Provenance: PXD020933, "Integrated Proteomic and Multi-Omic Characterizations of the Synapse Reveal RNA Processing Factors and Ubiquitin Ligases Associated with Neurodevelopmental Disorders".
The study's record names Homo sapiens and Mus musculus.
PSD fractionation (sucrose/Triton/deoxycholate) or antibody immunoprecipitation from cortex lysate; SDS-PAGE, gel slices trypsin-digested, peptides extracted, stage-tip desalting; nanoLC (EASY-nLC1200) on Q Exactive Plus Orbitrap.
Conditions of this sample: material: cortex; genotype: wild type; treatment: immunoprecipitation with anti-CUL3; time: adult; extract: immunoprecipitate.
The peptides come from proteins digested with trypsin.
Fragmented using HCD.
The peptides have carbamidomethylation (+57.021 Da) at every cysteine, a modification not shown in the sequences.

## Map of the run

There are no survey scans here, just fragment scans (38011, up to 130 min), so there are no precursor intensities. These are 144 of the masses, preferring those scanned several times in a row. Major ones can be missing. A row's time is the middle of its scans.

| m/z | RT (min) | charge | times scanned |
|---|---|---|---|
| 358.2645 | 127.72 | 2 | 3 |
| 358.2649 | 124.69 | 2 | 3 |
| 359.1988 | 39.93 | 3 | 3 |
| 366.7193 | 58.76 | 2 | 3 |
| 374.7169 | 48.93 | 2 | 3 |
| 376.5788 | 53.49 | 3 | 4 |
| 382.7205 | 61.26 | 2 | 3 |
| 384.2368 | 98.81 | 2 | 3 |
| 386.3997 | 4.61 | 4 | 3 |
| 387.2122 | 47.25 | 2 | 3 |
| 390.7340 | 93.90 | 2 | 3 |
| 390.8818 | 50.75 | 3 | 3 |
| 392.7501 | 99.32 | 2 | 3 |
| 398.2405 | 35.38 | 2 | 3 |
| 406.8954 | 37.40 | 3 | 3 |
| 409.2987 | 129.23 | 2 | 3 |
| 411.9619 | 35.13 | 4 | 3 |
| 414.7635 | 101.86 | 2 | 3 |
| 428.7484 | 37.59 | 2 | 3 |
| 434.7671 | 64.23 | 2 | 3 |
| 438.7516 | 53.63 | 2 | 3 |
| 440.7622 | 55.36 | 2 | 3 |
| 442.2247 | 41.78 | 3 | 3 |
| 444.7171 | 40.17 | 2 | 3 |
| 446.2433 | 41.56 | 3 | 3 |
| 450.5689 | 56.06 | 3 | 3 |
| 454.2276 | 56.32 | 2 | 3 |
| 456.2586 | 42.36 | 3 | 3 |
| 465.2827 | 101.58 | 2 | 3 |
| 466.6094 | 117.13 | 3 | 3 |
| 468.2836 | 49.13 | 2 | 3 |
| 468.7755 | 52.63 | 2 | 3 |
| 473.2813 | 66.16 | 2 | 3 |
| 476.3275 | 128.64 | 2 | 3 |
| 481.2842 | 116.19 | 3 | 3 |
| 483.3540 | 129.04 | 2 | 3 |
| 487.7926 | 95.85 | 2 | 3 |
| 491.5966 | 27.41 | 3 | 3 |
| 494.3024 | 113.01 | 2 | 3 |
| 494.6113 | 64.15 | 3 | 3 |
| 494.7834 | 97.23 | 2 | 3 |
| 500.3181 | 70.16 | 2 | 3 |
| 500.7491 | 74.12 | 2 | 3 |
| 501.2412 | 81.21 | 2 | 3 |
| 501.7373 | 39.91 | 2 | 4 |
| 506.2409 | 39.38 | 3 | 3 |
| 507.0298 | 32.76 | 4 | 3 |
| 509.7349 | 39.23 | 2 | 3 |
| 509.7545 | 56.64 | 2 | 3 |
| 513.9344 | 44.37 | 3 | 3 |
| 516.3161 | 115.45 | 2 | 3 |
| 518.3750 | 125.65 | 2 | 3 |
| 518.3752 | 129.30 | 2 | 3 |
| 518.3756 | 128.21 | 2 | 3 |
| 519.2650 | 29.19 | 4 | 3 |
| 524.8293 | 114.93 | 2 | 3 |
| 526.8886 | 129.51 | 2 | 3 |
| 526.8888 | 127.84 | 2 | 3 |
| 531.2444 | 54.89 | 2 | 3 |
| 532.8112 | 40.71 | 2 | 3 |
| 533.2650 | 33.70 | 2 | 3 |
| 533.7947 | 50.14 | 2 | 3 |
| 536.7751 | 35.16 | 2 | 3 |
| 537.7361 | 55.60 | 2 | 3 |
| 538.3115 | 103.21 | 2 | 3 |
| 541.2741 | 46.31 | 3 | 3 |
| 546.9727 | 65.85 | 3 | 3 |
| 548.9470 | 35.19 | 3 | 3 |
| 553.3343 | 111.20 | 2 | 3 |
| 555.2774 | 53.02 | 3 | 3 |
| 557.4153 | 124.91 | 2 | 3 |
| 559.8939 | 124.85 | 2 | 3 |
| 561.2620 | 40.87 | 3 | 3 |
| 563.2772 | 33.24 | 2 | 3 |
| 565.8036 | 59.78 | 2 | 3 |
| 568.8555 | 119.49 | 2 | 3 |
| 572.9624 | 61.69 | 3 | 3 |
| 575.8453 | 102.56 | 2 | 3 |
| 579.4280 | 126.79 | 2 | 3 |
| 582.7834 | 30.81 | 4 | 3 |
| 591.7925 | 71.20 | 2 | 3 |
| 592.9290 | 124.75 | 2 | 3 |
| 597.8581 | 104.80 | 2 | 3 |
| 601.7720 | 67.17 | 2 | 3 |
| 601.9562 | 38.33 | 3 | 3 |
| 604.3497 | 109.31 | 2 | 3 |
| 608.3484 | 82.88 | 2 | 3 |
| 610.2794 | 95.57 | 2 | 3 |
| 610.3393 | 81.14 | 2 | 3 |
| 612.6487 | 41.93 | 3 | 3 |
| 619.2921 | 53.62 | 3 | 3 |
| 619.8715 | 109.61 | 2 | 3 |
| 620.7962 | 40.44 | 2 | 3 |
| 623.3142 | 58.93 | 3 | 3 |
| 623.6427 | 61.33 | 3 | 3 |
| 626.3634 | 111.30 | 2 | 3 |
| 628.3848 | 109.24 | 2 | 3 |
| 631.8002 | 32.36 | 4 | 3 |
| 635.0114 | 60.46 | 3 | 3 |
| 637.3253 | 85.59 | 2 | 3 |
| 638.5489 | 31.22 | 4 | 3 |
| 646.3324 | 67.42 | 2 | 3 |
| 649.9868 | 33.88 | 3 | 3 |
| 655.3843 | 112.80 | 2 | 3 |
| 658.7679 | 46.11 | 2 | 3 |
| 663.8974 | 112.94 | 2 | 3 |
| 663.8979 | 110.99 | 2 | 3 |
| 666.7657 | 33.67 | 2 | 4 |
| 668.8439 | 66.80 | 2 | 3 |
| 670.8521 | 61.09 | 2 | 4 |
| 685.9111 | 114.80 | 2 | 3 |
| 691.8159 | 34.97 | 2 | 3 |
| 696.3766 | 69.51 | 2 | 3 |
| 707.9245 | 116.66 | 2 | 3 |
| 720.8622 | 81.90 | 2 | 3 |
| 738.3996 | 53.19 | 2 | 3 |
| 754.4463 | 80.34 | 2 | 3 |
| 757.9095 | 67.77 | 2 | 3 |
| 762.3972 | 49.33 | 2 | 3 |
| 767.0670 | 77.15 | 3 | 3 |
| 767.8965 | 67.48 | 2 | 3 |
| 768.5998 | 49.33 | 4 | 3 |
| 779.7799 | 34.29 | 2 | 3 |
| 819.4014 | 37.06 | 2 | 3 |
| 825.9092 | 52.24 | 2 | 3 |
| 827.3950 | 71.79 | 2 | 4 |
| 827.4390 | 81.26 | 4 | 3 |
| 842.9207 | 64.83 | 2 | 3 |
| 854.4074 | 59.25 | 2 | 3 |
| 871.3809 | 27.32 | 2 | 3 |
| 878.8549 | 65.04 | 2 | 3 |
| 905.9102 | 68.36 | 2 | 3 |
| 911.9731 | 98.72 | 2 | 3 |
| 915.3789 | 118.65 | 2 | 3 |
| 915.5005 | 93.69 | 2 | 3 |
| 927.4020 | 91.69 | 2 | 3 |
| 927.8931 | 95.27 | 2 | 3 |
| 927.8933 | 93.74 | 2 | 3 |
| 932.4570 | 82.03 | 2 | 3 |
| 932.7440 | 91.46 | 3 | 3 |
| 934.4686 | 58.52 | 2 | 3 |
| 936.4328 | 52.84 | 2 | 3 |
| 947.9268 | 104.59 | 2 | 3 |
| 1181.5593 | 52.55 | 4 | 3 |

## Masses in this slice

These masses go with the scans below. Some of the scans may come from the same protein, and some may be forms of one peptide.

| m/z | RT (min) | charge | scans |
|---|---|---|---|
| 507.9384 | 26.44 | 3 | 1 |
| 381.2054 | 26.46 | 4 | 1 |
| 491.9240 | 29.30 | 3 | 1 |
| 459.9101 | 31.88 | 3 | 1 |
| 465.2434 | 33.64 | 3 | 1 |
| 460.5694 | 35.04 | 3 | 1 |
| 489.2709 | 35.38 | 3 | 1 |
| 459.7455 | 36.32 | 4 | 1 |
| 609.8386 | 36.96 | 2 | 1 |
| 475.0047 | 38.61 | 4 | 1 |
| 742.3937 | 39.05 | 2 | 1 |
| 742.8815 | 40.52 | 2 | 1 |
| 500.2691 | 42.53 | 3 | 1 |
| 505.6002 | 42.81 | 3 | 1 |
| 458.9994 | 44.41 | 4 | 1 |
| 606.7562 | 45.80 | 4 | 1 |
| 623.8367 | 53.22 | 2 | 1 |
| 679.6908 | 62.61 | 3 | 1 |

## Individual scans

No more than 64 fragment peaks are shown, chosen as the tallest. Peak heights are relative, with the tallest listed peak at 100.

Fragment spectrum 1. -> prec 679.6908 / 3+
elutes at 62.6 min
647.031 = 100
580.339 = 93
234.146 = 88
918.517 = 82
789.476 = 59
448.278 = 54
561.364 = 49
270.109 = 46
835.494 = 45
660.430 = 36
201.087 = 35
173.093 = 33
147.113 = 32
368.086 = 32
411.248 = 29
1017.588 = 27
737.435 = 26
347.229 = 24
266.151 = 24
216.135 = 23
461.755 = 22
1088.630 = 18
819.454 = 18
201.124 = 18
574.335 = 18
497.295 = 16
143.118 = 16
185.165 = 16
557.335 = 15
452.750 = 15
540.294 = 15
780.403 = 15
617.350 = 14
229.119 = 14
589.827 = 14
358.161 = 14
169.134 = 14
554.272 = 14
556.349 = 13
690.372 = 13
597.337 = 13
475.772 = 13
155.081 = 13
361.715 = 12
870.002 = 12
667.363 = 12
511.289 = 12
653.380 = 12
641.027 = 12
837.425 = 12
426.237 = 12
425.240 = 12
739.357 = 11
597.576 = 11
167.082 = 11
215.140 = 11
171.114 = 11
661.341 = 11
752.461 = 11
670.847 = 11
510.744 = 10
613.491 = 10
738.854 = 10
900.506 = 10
Ranking:
1. AES(ph)PVKEKAVEEVITISK | very strong, 99%
Source protein: Neurofilament medium polypeptide (Nefm, P08553)
Matched peaks: 647.031 -> prec-H3PO4+++, 234.146 -> y2, 918.517 -> y8, 789.476 -> y7, 448.278 -> y4, 561.364 -> y5, 270.109 -> b3-H3PO4, 835.494 -> y15++, 660.430 -> y6, 201.087 -> b2, 173.093 -> a2, 147.113 -> y1, 368.086 -> b3, 1017.588 -> y9, 737.435 -> y13++, 347.229 -> y3, 216.135 -> y2-H2O, 461.755 -> b9-H3PO4++, 1088.630 -> y10, 201.124 -> IS internal, 143.118 -> AV-CO internal, 557.335 -> y15+++, 229.119 -> VE internal, 358.161 -> VEE internal, 870.002 -> y16-H3PO4++, 511.289 -> b10-H3PO4++, 426.237 -> b8-H3PO4++, 739.357 -> b13++ isotope, 215.140 -> IT internal, 171.114 -> AV internal, 510.744 -> b9++, 738.854 -> b13++, 900.506 -> y8-H2O

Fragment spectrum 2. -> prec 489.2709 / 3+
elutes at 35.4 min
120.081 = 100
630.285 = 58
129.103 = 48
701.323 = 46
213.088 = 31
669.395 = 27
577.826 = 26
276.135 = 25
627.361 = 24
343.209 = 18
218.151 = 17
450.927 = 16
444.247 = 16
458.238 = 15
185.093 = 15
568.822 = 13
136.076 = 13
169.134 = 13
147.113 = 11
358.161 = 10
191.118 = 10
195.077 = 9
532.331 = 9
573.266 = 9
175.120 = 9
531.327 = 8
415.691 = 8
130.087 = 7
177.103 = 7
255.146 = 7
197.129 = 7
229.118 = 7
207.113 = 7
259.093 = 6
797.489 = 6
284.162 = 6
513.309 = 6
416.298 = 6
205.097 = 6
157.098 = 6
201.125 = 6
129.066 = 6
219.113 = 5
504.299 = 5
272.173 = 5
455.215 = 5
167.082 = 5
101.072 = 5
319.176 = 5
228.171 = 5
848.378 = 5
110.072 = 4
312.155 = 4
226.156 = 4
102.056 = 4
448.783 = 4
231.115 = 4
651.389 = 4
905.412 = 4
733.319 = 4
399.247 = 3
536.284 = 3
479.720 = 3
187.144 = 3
Ranking:
1. (fo)-SPVEEVKPKPEAK | moderate, 70%
2. S(fo)PVEEVKPKPEAK | very weak, 20%
Source protein: Neurofilament medium polypeptide (Nefm, P08553)
Matched peaks (best match): 129.103 -> y1-H2O, 213.088 -> b2, 669.395 -> y6, 577.826 -> y10++, 627.361 -> y11++, 218.151 -> y2, 450.927 -> y12+++, 444.247 -> y4, 185.093 -> a2, 568.822 -> y10-H2O++, 147.113 -> y1, 358.161 -> VEE internal, 195.077 -> b2-H2O, 130.087 -> y1-NH3, 797.489 -> y7, 284.162 -> a3, 513.309 -> y9++, 201.125 -> y2-NH3, 504.299 -> y9-H2O++, 455.215 -> PVEE internal, 312.155 -> b3, 102.056 -> imm. E, 448.783 -> y8++, 651.389 -> y6-H2O, 399.247 -> y7++

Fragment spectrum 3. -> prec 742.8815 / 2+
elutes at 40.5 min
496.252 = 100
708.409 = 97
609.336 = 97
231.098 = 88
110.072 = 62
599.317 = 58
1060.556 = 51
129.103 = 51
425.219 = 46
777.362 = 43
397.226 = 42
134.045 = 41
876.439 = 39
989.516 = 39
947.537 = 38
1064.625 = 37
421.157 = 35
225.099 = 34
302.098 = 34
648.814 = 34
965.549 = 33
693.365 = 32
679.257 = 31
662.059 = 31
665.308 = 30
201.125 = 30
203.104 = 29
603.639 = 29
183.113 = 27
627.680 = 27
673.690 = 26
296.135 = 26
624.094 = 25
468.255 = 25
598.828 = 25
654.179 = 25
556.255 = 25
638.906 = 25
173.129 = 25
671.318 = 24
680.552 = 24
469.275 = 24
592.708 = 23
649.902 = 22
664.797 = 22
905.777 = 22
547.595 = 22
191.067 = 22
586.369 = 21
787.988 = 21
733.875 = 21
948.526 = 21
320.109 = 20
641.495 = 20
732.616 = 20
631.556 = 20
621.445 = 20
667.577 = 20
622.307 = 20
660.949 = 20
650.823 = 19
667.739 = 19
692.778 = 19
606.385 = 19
Ranking:
1. VTSHAIVKEVTQ(deam)GD | very strong, 98%
Source protein: Neurofilament medium polypeptide (Nefm, P08553)
Matched peaks: 496.252 -> b5, 708.409 -> b7, 609.336 -> b6, 231.098 -> TQ(deam) internal, 110.072 -> imm. H, 599.317 -> y11++, 1060.556 -> y10, 425.219 -> b4, 777.362 -> y7, 134.045 -> y1, 876.439 -> y8, 989.516 -> y9, 947.537 -> b9-H2O, 1064.625 -> b10, 421.157 -> y4, 225.099 -> SH internal, 302.098 -> y3-H2O, 965.549 -> b9, 201.125 -> b2, 203.104 -> TQ(deam)-CO internal, 183.113 -> b2-H2O, 296.135 -> SHA internal, 468.255 -> a5, 173.129 -> a2, 191.067 -> y2, 733.875 -> prec-H2O++, 948.526 -> b9-NH3, 320.109 -> y3

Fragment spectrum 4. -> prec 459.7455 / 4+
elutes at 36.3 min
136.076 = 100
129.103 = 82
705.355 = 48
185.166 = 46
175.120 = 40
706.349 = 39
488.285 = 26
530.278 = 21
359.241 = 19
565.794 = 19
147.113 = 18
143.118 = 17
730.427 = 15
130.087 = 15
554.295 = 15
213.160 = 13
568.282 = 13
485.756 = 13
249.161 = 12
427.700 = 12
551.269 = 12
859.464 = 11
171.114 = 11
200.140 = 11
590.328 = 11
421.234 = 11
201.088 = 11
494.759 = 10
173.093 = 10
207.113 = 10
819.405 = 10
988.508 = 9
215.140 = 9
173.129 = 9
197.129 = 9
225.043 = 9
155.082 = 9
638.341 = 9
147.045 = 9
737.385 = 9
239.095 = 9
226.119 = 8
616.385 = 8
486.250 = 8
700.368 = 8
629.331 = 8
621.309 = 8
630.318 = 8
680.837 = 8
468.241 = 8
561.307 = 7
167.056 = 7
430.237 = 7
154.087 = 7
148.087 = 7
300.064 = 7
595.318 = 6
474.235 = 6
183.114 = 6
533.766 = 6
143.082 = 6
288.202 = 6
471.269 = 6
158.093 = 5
Ranking:
1. YAKLTEAAEQ(deam)NKEAIR | strong, 95%
Source protein: Neurofilament medium polypeptide (Nefm, P08553)
Matched peaks: 136.076 -> imm. Y, 175.120 -> y1, 488.285 -> y4, 530.278 -> y9++, 359.241 -> y3, 565.794 -> y10++, 730.427 -> y6, 485.756 -> y8-H2O++, 859.464 -> y7, 421.234 -> y7-H2O++, 494.759 -> y8++, 207.113 -> a2, 988.508 -> y8, 737.385 -> y13++, 616.385 -> y5, 486.250 -> y8-NH3++, 621.309 -> y11-H2O++, 630.318 -> y11++, 680.837 -> y12++, 430.237 -> y7++, 288.202 -> y2, 158.093 -> y1-NH3

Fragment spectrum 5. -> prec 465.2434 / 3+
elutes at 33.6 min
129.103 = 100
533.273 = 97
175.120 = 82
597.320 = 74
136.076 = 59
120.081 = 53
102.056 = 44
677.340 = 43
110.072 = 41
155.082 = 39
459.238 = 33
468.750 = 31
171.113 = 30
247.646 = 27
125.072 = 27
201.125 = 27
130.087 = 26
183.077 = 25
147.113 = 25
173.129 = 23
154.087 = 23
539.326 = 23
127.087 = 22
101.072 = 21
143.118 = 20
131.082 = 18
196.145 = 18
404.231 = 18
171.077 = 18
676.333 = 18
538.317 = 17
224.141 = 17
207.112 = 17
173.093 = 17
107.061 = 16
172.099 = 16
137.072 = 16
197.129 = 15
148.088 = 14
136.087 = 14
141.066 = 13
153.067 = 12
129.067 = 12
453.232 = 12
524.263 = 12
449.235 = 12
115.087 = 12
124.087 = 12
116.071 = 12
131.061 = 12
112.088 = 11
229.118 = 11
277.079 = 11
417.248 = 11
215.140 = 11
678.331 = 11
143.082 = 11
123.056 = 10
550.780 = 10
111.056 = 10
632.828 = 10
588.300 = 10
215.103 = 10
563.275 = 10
Ranking:
1. (ac)-SAKEEIAEYRR | moderate, 70%
Source protein: Neurofilament medium polypeptide (Nefm, P08553), if the peptide is right
Matched peaks: 533.273 -> y8++, 175.120 -> y1, 597.320 -> y9++, 136.076 -> imm. Y, 102.056 -> a1, 677.340 -> y5-NH3, 459.238 -> prec-H2O+++, 468.750 -> y7++, 247.646 -> y3++, 183.077 -> b2-H2O, 404.231 -> y6++, 173.093 -> a2, 524.263 -> y8-H2O++, 112.088 -> imm. R-NH3

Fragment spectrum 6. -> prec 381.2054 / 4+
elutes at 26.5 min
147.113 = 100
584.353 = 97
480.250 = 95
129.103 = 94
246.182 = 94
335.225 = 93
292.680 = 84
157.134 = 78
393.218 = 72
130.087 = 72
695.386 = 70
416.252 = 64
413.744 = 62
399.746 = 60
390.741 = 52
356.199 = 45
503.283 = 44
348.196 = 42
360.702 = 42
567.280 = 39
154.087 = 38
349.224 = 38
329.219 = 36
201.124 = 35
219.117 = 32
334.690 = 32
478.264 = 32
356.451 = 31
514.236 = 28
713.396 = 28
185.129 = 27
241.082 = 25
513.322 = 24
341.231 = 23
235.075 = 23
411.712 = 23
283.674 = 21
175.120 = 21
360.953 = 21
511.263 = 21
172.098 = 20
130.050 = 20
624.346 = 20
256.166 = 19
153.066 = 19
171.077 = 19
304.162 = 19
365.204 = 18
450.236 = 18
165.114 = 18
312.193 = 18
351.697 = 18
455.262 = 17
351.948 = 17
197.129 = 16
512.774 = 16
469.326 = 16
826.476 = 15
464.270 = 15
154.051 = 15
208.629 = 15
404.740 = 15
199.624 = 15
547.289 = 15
Ranking:
1. ALRKDIEESSM(ox)VK | very strong, 99%
Source protein: Neurofilament medium polypeptide (Nefm, P08553)
Matched peaks: 147.113 -> y1, 584.353 -> b5, 480.250 -> y4, 129.103 -> y1-H2O, 246.182 -> y2, 292.680 -> b5++, 157.134 -> a2, 393.218 -> y3, 130.087 -> y1-NH3, 416.252 -> y4-CH4SO, 413.744 -> b7++, 503.283 -> y5-CH4SO, 567.280 -> y5, 349.224 -> b6++, 329.219 -> y3-CH4SO, 478.264 -> b8++, 185.129 -> b2, 341.231 -> b3, 235.075 -> SM(ox) internal, 283.674 -> b5-H2O++, 365.204 -> prec-CH4SO++++, 512.774 -> b9-H2O++, 469.326 -> b4, 826.476 -> b7, 404.740 -> b7-H2O++

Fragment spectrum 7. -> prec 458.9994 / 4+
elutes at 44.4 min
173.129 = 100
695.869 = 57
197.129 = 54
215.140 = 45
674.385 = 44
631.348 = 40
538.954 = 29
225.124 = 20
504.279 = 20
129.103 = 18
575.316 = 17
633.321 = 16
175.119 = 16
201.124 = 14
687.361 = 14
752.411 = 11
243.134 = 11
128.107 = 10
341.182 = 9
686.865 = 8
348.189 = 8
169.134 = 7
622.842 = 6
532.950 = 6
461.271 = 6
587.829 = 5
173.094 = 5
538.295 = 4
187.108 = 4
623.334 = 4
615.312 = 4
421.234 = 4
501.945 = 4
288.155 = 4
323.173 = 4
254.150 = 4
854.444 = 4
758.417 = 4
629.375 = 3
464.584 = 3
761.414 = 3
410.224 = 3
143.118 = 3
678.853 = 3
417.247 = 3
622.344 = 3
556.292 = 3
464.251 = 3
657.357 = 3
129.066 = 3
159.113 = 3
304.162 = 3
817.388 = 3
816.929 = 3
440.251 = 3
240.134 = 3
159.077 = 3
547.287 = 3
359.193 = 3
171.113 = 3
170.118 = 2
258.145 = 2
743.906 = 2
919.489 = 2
Ranking:
1. SIELESVRGTKESLER | very strong, 99%
Source protein: Neurofilament medium polypeptide (Nefm, P08553)
Matched peaks: 173.129 -> a2, 695.869 -> y12++, 215.140 -> IE-CO internal, 631.348 -> y11++, 225.124 -> IE-H2O internal, 504.279 -> y4, 633.321 -> y5, 175.119 -> y1, 201.124 -> b2, 687.361 -> y12-NH3++, 752.411 -> y13++, 243.134 -> IE internal, 341.182 -> TKE-H2O internal, 686.865 -> y12-H2O++, 622.842 -> y11-NH3++, 587.829 -> y10++, 538.295 -> y9++, 187.108 -> SV internal, 615.312 -> y5-H2O, 421.234 -> y11+++, 501.945 -> y13+++, 288.155 -> y7+++, 464.584 -> y12+++ isotope, 761.414 -> y6, 417.247 -> y3, 622.344 -> y11-H2O++, 464.251 -> y12+++, 159.113 -> SV-CO internal, 304.162 -> y2, 816.929 -> y14++, 240.134 -> KE-H2O internal, 159.077 -> GT internal, 359.193 -> TKE internal, 258.145 -> KE internal, 743.906 -> y13-NH3++, 919.489 -> y8

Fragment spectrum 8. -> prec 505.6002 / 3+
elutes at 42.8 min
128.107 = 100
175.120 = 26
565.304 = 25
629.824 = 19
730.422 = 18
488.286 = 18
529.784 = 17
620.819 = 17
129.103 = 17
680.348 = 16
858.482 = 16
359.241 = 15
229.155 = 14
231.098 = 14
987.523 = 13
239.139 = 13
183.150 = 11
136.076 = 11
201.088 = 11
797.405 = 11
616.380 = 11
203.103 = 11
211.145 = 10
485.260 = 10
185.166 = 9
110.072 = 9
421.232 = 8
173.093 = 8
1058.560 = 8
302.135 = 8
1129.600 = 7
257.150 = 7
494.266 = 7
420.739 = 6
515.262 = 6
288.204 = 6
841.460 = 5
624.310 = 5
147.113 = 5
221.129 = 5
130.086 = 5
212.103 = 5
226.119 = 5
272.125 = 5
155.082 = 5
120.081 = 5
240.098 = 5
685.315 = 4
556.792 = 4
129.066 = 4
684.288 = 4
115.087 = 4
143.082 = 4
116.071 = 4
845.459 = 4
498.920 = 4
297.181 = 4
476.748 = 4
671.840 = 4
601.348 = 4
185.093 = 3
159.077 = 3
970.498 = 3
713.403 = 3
Against scan 4, the neutral mass is about 321.17 Da lighter. Shared peaks include scan 4's y1, y2, y3, y4, y5 and y6.
Ranking:
1. (ac)-LTEAAEQNKEAIR | strong, 90%
Source protein: Neurofilament medium polypeptide (Nefm, P08553)
Matched peaks: 128.107 -> a1, 175.120 -> y1, 565.304 -> y10++, 629.824 -> y11++, 730.422 -> y6, 488.286 -> y4, 529.784 -> y9++, 620.819 -> y11-H2O++, 680.348 -> y12++, 858.482 -> y7, 359.241 -> y3, 229.155 -> a2, 231.098 -> TE internal, 987.523 -> y8, 239.139 -> b2-H2O, 201.088 -> EA internal, 616.380 -> y5, 203.103 -> TE-CO internal, 485.260 -> y8-H2O++, 421.232 -> y7-NH3++, 173.093 -> EA-CO internal, 1058.560 -> y9, 302.135 -> TEA internal, 1129.600 -> y10, 257.150 -> b2, 494.266 -> y8++, 420.739 -> y7-H2O++, 288.204 -> y2, 841.460 -> y7-NH3, 272.125 -> EAA internal, 556.792 -> y10-NH3++, 115.087 -> AA-CO internal, 143.082 -> AA internal, 671.840 -> y12-NH3++, 970.498 -> y8-NH3

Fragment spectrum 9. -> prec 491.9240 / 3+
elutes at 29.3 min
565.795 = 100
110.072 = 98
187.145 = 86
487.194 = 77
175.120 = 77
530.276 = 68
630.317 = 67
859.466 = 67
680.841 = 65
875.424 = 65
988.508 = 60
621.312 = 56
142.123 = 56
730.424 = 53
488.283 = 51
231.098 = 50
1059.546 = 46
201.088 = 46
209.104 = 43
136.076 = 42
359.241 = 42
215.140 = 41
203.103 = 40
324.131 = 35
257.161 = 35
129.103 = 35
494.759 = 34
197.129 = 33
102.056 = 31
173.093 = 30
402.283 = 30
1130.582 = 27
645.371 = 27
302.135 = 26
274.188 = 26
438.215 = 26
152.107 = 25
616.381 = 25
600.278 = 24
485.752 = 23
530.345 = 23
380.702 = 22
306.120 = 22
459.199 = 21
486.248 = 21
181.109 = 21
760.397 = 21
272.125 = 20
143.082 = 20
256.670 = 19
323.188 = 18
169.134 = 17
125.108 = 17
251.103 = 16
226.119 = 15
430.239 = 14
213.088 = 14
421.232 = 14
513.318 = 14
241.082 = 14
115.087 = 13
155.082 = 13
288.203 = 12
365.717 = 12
Relative to scan 4, the neutral mass is about 362.20 Da lighter. The peaks in common include scan 4's y7, y7++, y8, y8++, y9++, y10++, y11++ and y12++.
Ranking:
1. LTEAAEQ(deam)NKEAIR | very strong, 99%
Source protein: Neurofilament medium polypeptide (Nefm, P08553)
Matched peaks: 565.795 -> y10++, 187.145 -> a2, 175.120 -> y1, 530.276 -> y9++, 630.317 -> y11++, 859.466 -> y7, 680.841 -> y12++, 988.508 -> y8, 621.312 -> y11-H2O++, 730.424 -> y6, 488.283 -> y4, 231.098 -> TE internal, 1059.546 -> y9, 201.088 -> EA internal, 359.241 -> y3, 215.140 -> b2, 203.103 -> TE-CO internal, 494.759 -> y8++, 197.129 -> b2-H2O, 102.056 -> imm. E, 173.093 -> EA-CO internal, 1130.582 -> y10, 302.135 -> TEA internal, 616.381 -> y5, 485.752 -> y8-H2O++, 272.125 -> EAA internal, 143.082 -> AA internal, 430.239 -> y7++, 213.088 -> TE-H2O internal, 421.232 -> y7-H2O++, 115.087 -> AA-CO internal, 288.203 -> y2, 365.717 -> y6++

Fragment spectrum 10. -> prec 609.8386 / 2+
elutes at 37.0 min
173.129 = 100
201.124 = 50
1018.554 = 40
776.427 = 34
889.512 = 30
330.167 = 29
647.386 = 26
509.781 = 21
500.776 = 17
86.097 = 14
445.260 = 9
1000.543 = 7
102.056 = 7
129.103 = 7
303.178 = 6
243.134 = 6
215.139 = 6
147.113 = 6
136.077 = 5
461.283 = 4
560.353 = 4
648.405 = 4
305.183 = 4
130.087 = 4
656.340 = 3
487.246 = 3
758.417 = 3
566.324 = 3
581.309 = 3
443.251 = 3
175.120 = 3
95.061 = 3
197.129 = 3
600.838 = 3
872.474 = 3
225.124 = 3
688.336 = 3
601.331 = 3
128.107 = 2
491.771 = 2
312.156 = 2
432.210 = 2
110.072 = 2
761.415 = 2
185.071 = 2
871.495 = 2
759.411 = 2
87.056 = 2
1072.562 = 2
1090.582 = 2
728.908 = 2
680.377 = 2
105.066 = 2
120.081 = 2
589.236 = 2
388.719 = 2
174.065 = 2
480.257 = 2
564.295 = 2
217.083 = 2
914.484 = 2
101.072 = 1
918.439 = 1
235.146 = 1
Compared with scan 7, this peptide measures about 614.31 Da lighter. Recurring here: that scan's b2. Shifted by that mass, divided by the ion's charge: that scan's y6 to 147.113 (y1 here), y8 to 305.183 (y3 here), y12++ to 388.719 (y7++ here), y13++ to 445.260 (y8++ here), y14++ to 509.781 (y9++ here).
Ranking:
1. SIELESVRGTK | very strong, 99%
Source protein: Neurofilament medium polypeptide (Nefm, P08553)
Matched peaks: 173.129 -> a2, 201.124 -> b2, 1018.554 -> y9, 776.427 -> y7, 889.512 -> y8, 330.167 -> b3, 647.386 -> y6, 509.781 -> y9++, 500.776 -> y9-H2O++, 86.097 -> imm. L/I, 445.260 -> y8++, 1000.543 -> y9-H2O, 102.056 -> imm. E, 129.103 -> y1-H2O, 243.134 -> IE internal, 215.139 -> IE-CO internal, 147.113 -> y1, 461.283 -> y4, 560.353 -> y5, 305.183 -> y3, 130.087 -> y1-NH3, 758.417 -> y7-H2O, 566.324 -> y10++, 443.251 -> b4, 600.838 -> prec-H2O++, 225.124 -> IE-H2O internal, 601.331 -> prec-NH3++, 312.156 -> b3-H2O, 871.495 -> y8-H2O, 1072.562 -> b10, 388.719 -> y7++, 217.083 -> ES internal

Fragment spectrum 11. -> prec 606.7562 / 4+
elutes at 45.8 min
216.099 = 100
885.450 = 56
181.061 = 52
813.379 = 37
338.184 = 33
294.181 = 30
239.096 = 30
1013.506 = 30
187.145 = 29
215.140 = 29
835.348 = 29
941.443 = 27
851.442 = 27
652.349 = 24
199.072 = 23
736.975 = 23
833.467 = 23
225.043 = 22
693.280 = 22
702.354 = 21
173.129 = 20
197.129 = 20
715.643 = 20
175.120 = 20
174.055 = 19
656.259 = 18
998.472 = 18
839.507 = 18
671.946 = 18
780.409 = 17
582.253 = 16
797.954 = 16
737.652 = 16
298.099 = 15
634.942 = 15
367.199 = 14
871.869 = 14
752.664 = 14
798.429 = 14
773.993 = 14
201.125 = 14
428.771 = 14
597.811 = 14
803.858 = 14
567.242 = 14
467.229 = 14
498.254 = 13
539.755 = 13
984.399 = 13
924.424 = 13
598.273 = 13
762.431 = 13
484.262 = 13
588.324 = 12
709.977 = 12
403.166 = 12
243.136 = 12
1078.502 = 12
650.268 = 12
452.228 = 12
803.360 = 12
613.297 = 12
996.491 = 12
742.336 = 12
Ranking:
1. SQLECHSDQNM(ox)HQAEEW(kyn)FK | strong, 90%
Source protein: Neurofilament medium polypeptide (Nefm, P08553)
Matched peaks: 216.099 -> b2, 813.379 -> y6, 294.181 -> y2, 835.348 -> y13++, 941.443 -> y7, 199.072 -> b2-NH3, 736.975 -> y17+++, 656.259 -> y15+++, 467.229 -> y3-NH3, 539.755 -> y8++, 924.424 -> y7-NH3, 484.262 -> y3, 403.166 -> LEC internal, 1078.502 -> y8, 613.297 -> y4, 742.336 -> y5

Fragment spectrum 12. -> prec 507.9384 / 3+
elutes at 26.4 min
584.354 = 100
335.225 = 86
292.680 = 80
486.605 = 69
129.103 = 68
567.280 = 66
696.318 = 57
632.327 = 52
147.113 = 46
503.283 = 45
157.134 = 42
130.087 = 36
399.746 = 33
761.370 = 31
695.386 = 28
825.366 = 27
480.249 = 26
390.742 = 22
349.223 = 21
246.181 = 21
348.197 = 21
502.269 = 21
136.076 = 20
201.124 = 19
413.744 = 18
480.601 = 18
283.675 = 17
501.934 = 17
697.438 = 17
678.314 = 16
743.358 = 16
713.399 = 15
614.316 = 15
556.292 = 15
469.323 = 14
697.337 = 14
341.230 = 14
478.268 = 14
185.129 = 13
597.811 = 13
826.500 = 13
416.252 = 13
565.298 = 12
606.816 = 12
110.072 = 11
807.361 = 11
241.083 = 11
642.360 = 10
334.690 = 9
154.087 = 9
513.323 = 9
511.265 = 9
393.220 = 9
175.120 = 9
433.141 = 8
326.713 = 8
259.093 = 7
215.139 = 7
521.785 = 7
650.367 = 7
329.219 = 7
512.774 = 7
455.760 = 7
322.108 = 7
The same neutral mass as scan 6, in a different charge state and at about the same time. Shared peaks include scan 6's b6++, b7++, b8++, y1, y2, y3, y4 and y5.
Ranking:
1. ALRKDIEESSM(ox)VK | very strong, 99%
Source protein: Neurofilament medium polypeptide (Nefm, P08553)
Matched peaks: 584.354 -> b5, 292.680 -> b5++, 486.605 -> prec-CH4SO+++, 129.103 -> y1-H2O, 567.280 -> y5, 696.318 -> y6, 632.327 -> y6-CH4SO, 147.113 -> y1, 503.283 -> y5-CH4SO, 157.134 -> a2, 130.087 -> y1-NH3, 761.370 -> y7-CH4SO, 825.366 -> y7, 480.249 -> y4, 349.223 -> b6++, 246.181 -> y2, 502.269 -> prec-NH3+++, 413.744 -> b7++, 283.675 -> b5-H2O++, 501.934 -> prec-H2O+++, 697.438 -> b6, 678.314 -> y6-H2O, 556.292 -> b10-H2O++, 469.323 -> b4, 341.230 -> b3, 478.268 -> b8++, 185.129 -> b2, 416.252 -> y4-CH4SO, 565.298 -> b10++, 807.361 -> y7-H2O, 241.083 -> EE-H2O internal, 393.220 -> y3, 259.093 -> EE internal, 521.785 -> b9++, 329.219 -> y3-CH4SO, 512.774 -> b9-H2O++, 322.108 -> SSM(ox) internal

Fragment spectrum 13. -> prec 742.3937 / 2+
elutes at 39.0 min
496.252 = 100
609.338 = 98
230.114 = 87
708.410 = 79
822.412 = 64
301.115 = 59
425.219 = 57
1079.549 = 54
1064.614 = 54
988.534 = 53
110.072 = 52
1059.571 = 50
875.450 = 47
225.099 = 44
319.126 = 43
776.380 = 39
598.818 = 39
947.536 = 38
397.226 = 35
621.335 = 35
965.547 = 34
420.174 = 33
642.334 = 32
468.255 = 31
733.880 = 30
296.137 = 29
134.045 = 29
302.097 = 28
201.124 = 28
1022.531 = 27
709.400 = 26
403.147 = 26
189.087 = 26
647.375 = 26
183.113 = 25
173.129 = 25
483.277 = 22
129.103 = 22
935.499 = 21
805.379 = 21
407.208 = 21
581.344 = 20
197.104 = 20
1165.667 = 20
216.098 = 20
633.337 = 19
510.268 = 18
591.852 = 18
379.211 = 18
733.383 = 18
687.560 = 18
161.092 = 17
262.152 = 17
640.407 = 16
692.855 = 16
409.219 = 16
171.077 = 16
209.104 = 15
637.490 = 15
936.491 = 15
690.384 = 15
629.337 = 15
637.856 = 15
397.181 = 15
Compared with scan 3, this peptide measures about 0.98 Da lighter. Recurring here: scan 3's b2, b4, b5, b6, b7, b9, b10 and y1. Moved by the same mass: that scan's y3 to 319.126, y4 to 420.174, y7 to 776.380, y8 to 875.450, y9 to 988.534.
Ranking:
1. VTSHAIVKEVTQGD | very strong, 99%
Source protein: Neurofilament medium polypeptide (Nefm, P08553)
Matched peaks: 496.252 -> b5, 609.338 -> b6, 230.114 -> TQ internal, 708.410 -> b7, 301.115 -> y3-H2O, 425.219 -> b4, 1064.614 -> b10, 988.534 -> y9, 110.072 -> imm. H, 1059.571 -> y10, 875.450 -> y8, 225.099 -> SH internal, 319.126 -> y3, 776.380 -> y7, 598.818 -> y11++, 947.536 -> b9-H2O, 965.547 -> b9, 420.174 -> y4, 642.334 -> y12++, 468.255 -> a5, 733.880 -> prec-NH3++, 296.137 -> SHA internal, 134.045 -> y1, 302.097 -> y3-NH3, 201.124 -> b2, 403.147 -> y4-NH3, 189.087 -> TS internal, 183.113 -> b2-H2O, 173.129 -> a2, 483.277 -> b9++, 407.208 -> b4-H2O, 581.344 -> a6, 197.104 -> SH-CO internal, 1165.667 -> b11, 633.337 -> y12-H2O++, 733.383 -> prec-H2O++, 161.092 -> TS-CO internal, 692.855 -> y13++, 409.219 -> SHAI internal, 171.077 -> TS-H2O internal, 209.104 -> HA internal

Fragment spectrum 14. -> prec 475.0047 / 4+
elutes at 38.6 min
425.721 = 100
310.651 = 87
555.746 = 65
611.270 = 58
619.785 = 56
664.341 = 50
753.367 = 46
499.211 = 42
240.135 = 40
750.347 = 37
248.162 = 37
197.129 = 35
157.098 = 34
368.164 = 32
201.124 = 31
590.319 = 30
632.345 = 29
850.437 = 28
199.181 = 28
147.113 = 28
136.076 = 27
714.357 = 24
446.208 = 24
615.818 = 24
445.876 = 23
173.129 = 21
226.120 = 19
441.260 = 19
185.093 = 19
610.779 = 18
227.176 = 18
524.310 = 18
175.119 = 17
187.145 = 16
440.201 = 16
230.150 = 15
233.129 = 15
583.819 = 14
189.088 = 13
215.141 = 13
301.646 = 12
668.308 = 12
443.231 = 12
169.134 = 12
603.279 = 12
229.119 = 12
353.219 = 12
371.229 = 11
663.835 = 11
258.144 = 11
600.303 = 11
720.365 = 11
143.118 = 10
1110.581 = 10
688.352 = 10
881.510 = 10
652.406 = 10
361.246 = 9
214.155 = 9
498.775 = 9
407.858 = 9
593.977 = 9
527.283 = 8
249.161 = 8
Ranking:
1. VEKITSEGGDGATKYITK | very strong, 99%
Source protein: Neurofilament medium polypeptide (Nefm, P08553)
Matched peaks: 248.162 -> y2, 201.124 -> a2, 147.113 -> y1, 136.076 -> imm. Y, 714.357 -> y14++, 441.260 -> y8++, 524.310 -> y4, 230.150 -> y2-H2O, 229.119 -> b2, 663.835 -> y13++, 1110.581 -> y11, 881.510 -> y8, 652.406 -> y5, 361.246 -> y3, 498.775 -> y9++, 527.283 -> y10++

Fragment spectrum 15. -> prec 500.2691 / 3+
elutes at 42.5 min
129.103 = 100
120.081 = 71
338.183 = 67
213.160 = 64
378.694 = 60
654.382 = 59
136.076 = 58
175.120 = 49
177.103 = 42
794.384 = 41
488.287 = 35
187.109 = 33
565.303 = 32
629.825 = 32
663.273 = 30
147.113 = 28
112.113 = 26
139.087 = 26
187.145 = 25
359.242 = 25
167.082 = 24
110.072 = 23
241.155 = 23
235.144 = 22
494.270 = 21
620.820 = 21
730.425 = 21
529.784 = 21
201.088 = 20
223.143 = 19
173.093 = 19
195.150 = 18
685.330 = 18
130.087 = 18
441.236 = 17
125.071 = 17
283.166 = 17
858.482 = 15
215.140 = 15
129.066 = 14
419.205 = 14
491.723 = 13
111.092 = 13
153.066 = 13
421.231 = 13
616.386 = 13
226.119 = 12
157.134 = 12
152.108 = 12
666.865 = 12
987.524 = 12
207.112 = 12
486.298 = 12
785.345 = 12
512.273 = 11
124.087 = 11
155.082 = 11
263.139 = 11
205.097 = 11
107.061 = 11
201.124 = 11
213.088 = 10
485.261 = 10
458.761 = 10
Compared with scan 8, this peptide measures about 15.99 Da lighter. Recurring here: scan 8's y5, y6, y7, y8, y8++, y9++, y10++ and y11++. Shifted by that mass: that scan's b2 to 241.155.
Ranking:
1. (+26)-LTEAAEQNKEAIR | strong, 85%
Source protein: Neurofilament medium polypeptide (Nefm, P08553)
Matched peaks: 213.160 -> a2, 175.120 -> y1, 488.287 -> y4, 565.303 -> y10++, 629.825 -> y11++, 112.113 -> a1, 359.242 -> y3, 241.155 -> b2, 494.270 -> y8++, 620.820 -> y11-H2O++, 730.425 -> y6, 529.784 -> y9++, 223.143 -> b2-H2O, 441.236 -> b4, 858.482 -> y7, 421.231 -> y7-NH3++, 616.386 -> y5, 987.524 -> y8, 512.273 -> b5, 485.261 -> y8-H2O++

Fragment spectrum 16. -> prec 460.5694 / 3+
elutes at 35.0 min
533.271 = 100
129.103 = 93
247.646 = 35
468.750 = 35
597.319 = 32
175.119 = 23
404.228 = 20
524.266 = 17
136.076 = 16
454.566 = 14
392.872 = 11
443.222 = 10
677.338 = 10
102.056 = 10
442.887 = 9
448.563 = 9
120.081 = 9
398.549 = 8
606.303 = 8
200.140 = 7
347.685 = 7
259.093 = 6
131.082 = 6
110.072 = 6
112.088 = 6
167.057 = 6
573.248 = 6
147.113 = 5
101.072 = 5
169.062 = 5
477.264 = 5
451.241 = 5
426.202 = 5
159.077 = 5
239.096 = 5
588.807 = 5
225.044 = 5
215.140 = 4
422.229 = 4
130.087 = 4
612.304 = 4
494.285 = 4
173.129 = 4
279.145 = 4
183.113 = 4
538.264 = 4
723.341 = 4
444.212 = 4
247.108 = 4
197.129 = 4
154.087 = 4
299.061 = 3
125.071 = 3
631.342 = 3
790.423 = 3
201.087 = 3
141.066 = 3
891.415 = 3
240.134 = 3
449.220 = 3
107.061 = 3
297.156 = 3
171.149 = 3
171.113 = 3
Ranking:
1. (fo)-SAKEEIAEYRR | moderate, 80%
2. S(fo)AKEEIAEYRR | very weak, 10%
Source protein: Neurofilament medium polypeptide (Nefm, P08553)
Matched peaks (best match): 533.271 -> y8++, 247.646 -> y3++, 468.750 -> y7++, 597.319 -> y9++, 175.119 -> y1, 404.228 -> y6++, 524.266 -> y8-H2O++, 136.076 -> imm. Y, 454.566 -> prec-H2O+++, 677.338 -> y5-NH3, 102.056 -> imm. E, 398.549 -> y9+++, 606.303 -> y4-NH3, 200.140 -> AK internal, 347.685 -> y5++, 259.093 -> EE internal, 112.088 -> imm. R-NH3, 573.248 -> b5, 169.062 -> b2-H2O, 426.202 -> b4-H2O, 159.077 -> a2, 588.807 -> y9-NH3++, 422.229 -> y10+++, 494.285 -> y3, 444.212 -> b4, 790.423 -> y6-NH3, 201.087 -> AE internal, 297.156 -> b3-H2O

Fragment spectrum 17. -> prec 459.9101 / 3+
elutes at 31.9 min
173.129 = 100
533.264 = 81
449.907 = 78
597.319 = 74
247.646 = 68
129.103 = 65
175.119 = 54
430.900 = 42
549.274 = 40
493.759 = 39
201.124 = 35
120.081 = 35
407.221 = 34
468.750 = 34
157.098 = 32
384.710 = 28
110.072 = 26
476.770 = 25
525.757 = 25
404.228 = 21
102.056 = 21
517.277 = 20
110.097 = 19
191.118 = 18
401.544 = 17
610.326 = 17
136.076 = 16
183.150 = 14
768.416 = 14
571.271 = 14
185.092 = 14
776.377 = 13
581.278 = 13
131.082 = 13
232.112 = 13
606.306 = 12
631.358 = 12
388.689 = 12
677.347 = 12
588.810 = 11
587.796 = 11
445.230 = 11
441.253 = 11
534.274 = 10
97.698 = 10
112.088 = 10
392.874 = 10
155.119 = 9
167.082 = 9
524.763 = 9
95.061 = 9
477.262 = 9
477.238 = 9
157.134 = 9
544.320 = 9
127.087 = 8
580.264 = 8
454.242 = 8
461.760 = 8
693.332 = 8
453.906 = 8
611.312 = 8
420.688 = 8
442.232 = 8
Ranking:
1. (+26)-SAKEEIAEYRR | moderate, 65%
Source protein: Neurofilament medium polypeptide (Nefm, P08553), if the peptide is right
Matched peaks: 597.319 -> y9++, 247.646 -> y3++, 175.119 -> y1, 468.750 -> y7++, 157.098 -> b3++, 404.228 -> y6++, 102.056 -> imm. E, 136.076 -> imm. Y, 571.271 -> b5, 185.092 -> b2, 606.306 -> y4-NH3, 588.810 -> y9-NH3++, 112.088 -> imm. R-NH3, 167.082 -> b2-H2O, 524.763 -> y8-NH3++, 477.262 -> y3-NH3, 477.238 -> IAEY internal, 454.242 -> prec-H2O+++ isotope, 453.906 -> prec-H2O+++, 442.232 -> b4

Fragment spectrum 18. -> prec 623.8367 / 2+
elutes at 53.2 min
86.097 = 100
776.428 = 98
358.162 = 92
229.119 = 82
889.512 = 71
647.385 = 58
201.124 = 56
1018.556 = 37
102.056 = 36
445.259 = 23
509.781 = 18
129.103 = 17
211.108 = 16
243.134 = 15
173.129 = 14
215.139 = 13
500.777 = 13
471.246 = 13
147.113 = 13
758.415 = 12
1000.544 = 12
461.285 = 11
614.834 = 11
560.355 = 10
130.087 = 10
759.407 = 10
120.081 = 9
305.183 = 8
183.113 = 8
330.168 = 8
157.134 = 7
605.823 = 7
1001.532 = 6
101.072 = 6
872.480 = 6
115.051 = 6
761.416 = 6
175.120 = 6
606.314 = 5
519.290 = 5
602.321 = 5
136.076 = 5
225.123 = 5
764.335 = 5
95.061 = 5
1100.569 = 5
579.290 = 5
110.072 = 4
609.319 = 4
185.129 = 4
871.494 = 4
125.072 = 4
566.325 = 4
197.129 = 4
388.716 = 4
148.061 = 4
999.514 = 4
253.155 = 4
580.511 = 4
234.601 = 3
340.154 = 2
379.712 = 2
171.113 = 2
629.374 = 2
Against scan 10, this peptide measures about 28.00 Da heavier. Recurring here: that scan's y6, y7, y7++, y8, y8++, y9, y9++ and y10++. Shifted by that mass: scan 10's b2 to 229.119, b3 to 358.162, b4 to 471.246, b10 to 1100.569.
Ranking:
1. (fo)-SIELESVRGTK | weak, 60%
2. S(fo)IELESVRGTK | very weak, 30%
Source protein: Neurofilament medium polypeptide (Nefm, P08553)
Matched peaks (best match): 86.097 -> imm. L/I, 776.428 -> y7, 358.162 -> b3, 229.119 -> b2, 889.512 -> y8, 647.385 -> y6, 201.124 -> a2, 1018.556 -> y9, 102.056 -> imm. E, 445.259 -> y8++, 509.781 -> y9++, 129.103 -> y1-H2O, 211.108 -> b2-H2O, 243.134 -> IE internal, 215.139 -> IE-CO internal, 500.777 -> y9-H2O++, 471.246 -> b4, 147.113 -> y1, 758.415 -> y7-H2O, 1000.544 -> y9-H2O, 461.285 -> y4, 614.834 -> prec-H2O++, 560.355 -> y5, 130.087 -> y1-NH3, 759.407 -> y7-NH3, 305.183 -> y3, 330.168 -> a3, 1001.532 -> y9-NH3, 872.480 -> y8-NH3, 225.123 -> IE-H2O internal, 1100.569 -> b10, 871.494 -> y8-H2O, 566.325 -> y10++, 388.716 -> y7++, 999.514 -> b9, 340.154 -> b3-H2O, 379.712 -> y7-H2O++, 629.374 -> y6-H2O

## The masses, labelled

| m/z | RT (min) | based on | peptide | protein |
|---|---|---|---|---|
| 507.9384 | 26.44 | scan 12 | ALRKDIEESSM(ox)VK | Nefm |
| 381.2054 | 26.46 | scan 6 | ALRKDIEESSM(ox)VK | Nefm |
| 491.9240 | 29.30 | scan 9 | LTEAAEQ(deam)NKEAIR | Nefm |
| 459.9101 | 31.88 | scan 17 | (+26)-SAKEEIAEYRR (uncertain) | Nefm, if the peptide is right |
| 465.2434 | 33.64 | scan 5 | (ac)-SAKEEIAEYRR (uncertain) | Nefm, if the peptide is right |
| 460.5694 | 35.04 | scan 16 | (fo)-SAKEEIAEYRR (site uncertain) | Nefm |
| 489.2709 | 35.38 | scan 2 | (fo)-SPVEEVKPKPEAK (site uncertain) | Nefm |
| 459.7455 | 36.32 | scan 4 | YAKLTEAAEQ(deam)NKEAIR | Nefm |
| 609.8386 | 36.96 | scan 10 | SIELESVRGTK | Nefm |
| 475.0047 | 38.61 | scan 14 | VEKITSEGGDGATKYITK | Nefm |
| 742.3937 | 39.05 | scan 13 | VTSHAIVKEVTQGD | Nefm |
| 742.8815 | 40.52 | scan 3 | VTSHAIVKEVTQ(deam)GD | Nefm |
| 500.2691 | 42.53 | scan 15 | (+26)-LTEAAEQNKEAIR | Nefm |
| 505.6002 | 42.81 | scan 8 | (ac)-LTEAAEQNKEAIR | Nefm |
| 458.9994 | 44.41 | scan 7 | SIELESVRGTKESLER | Nefm |
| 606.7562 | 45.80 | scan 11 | SQLECHSDQNM(ox)HQAEEW(kyn)FK | Nefm |
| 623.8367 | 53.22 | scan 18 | (fo)-SIELESVRGTK (site uncertain) | Nefm |
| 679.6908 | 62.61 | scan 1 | AES(ph)PVKEKAVEEVITISK | Nefm |

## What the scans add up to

- Scans 1, 2, 3, 4, 6, 7, 8, 9, 10, 11, 12, 13, 14, 15, 16 and 18: 11 peptides of Neurofilament medium polypeptide (Nefm, P08553). These scans cover residues 203-215, 273-291, 294-320, 326-341, 610-622, 667-684, 790-807 and 835-848 of its 848 residues. Scans 5 and 17 may belong here too.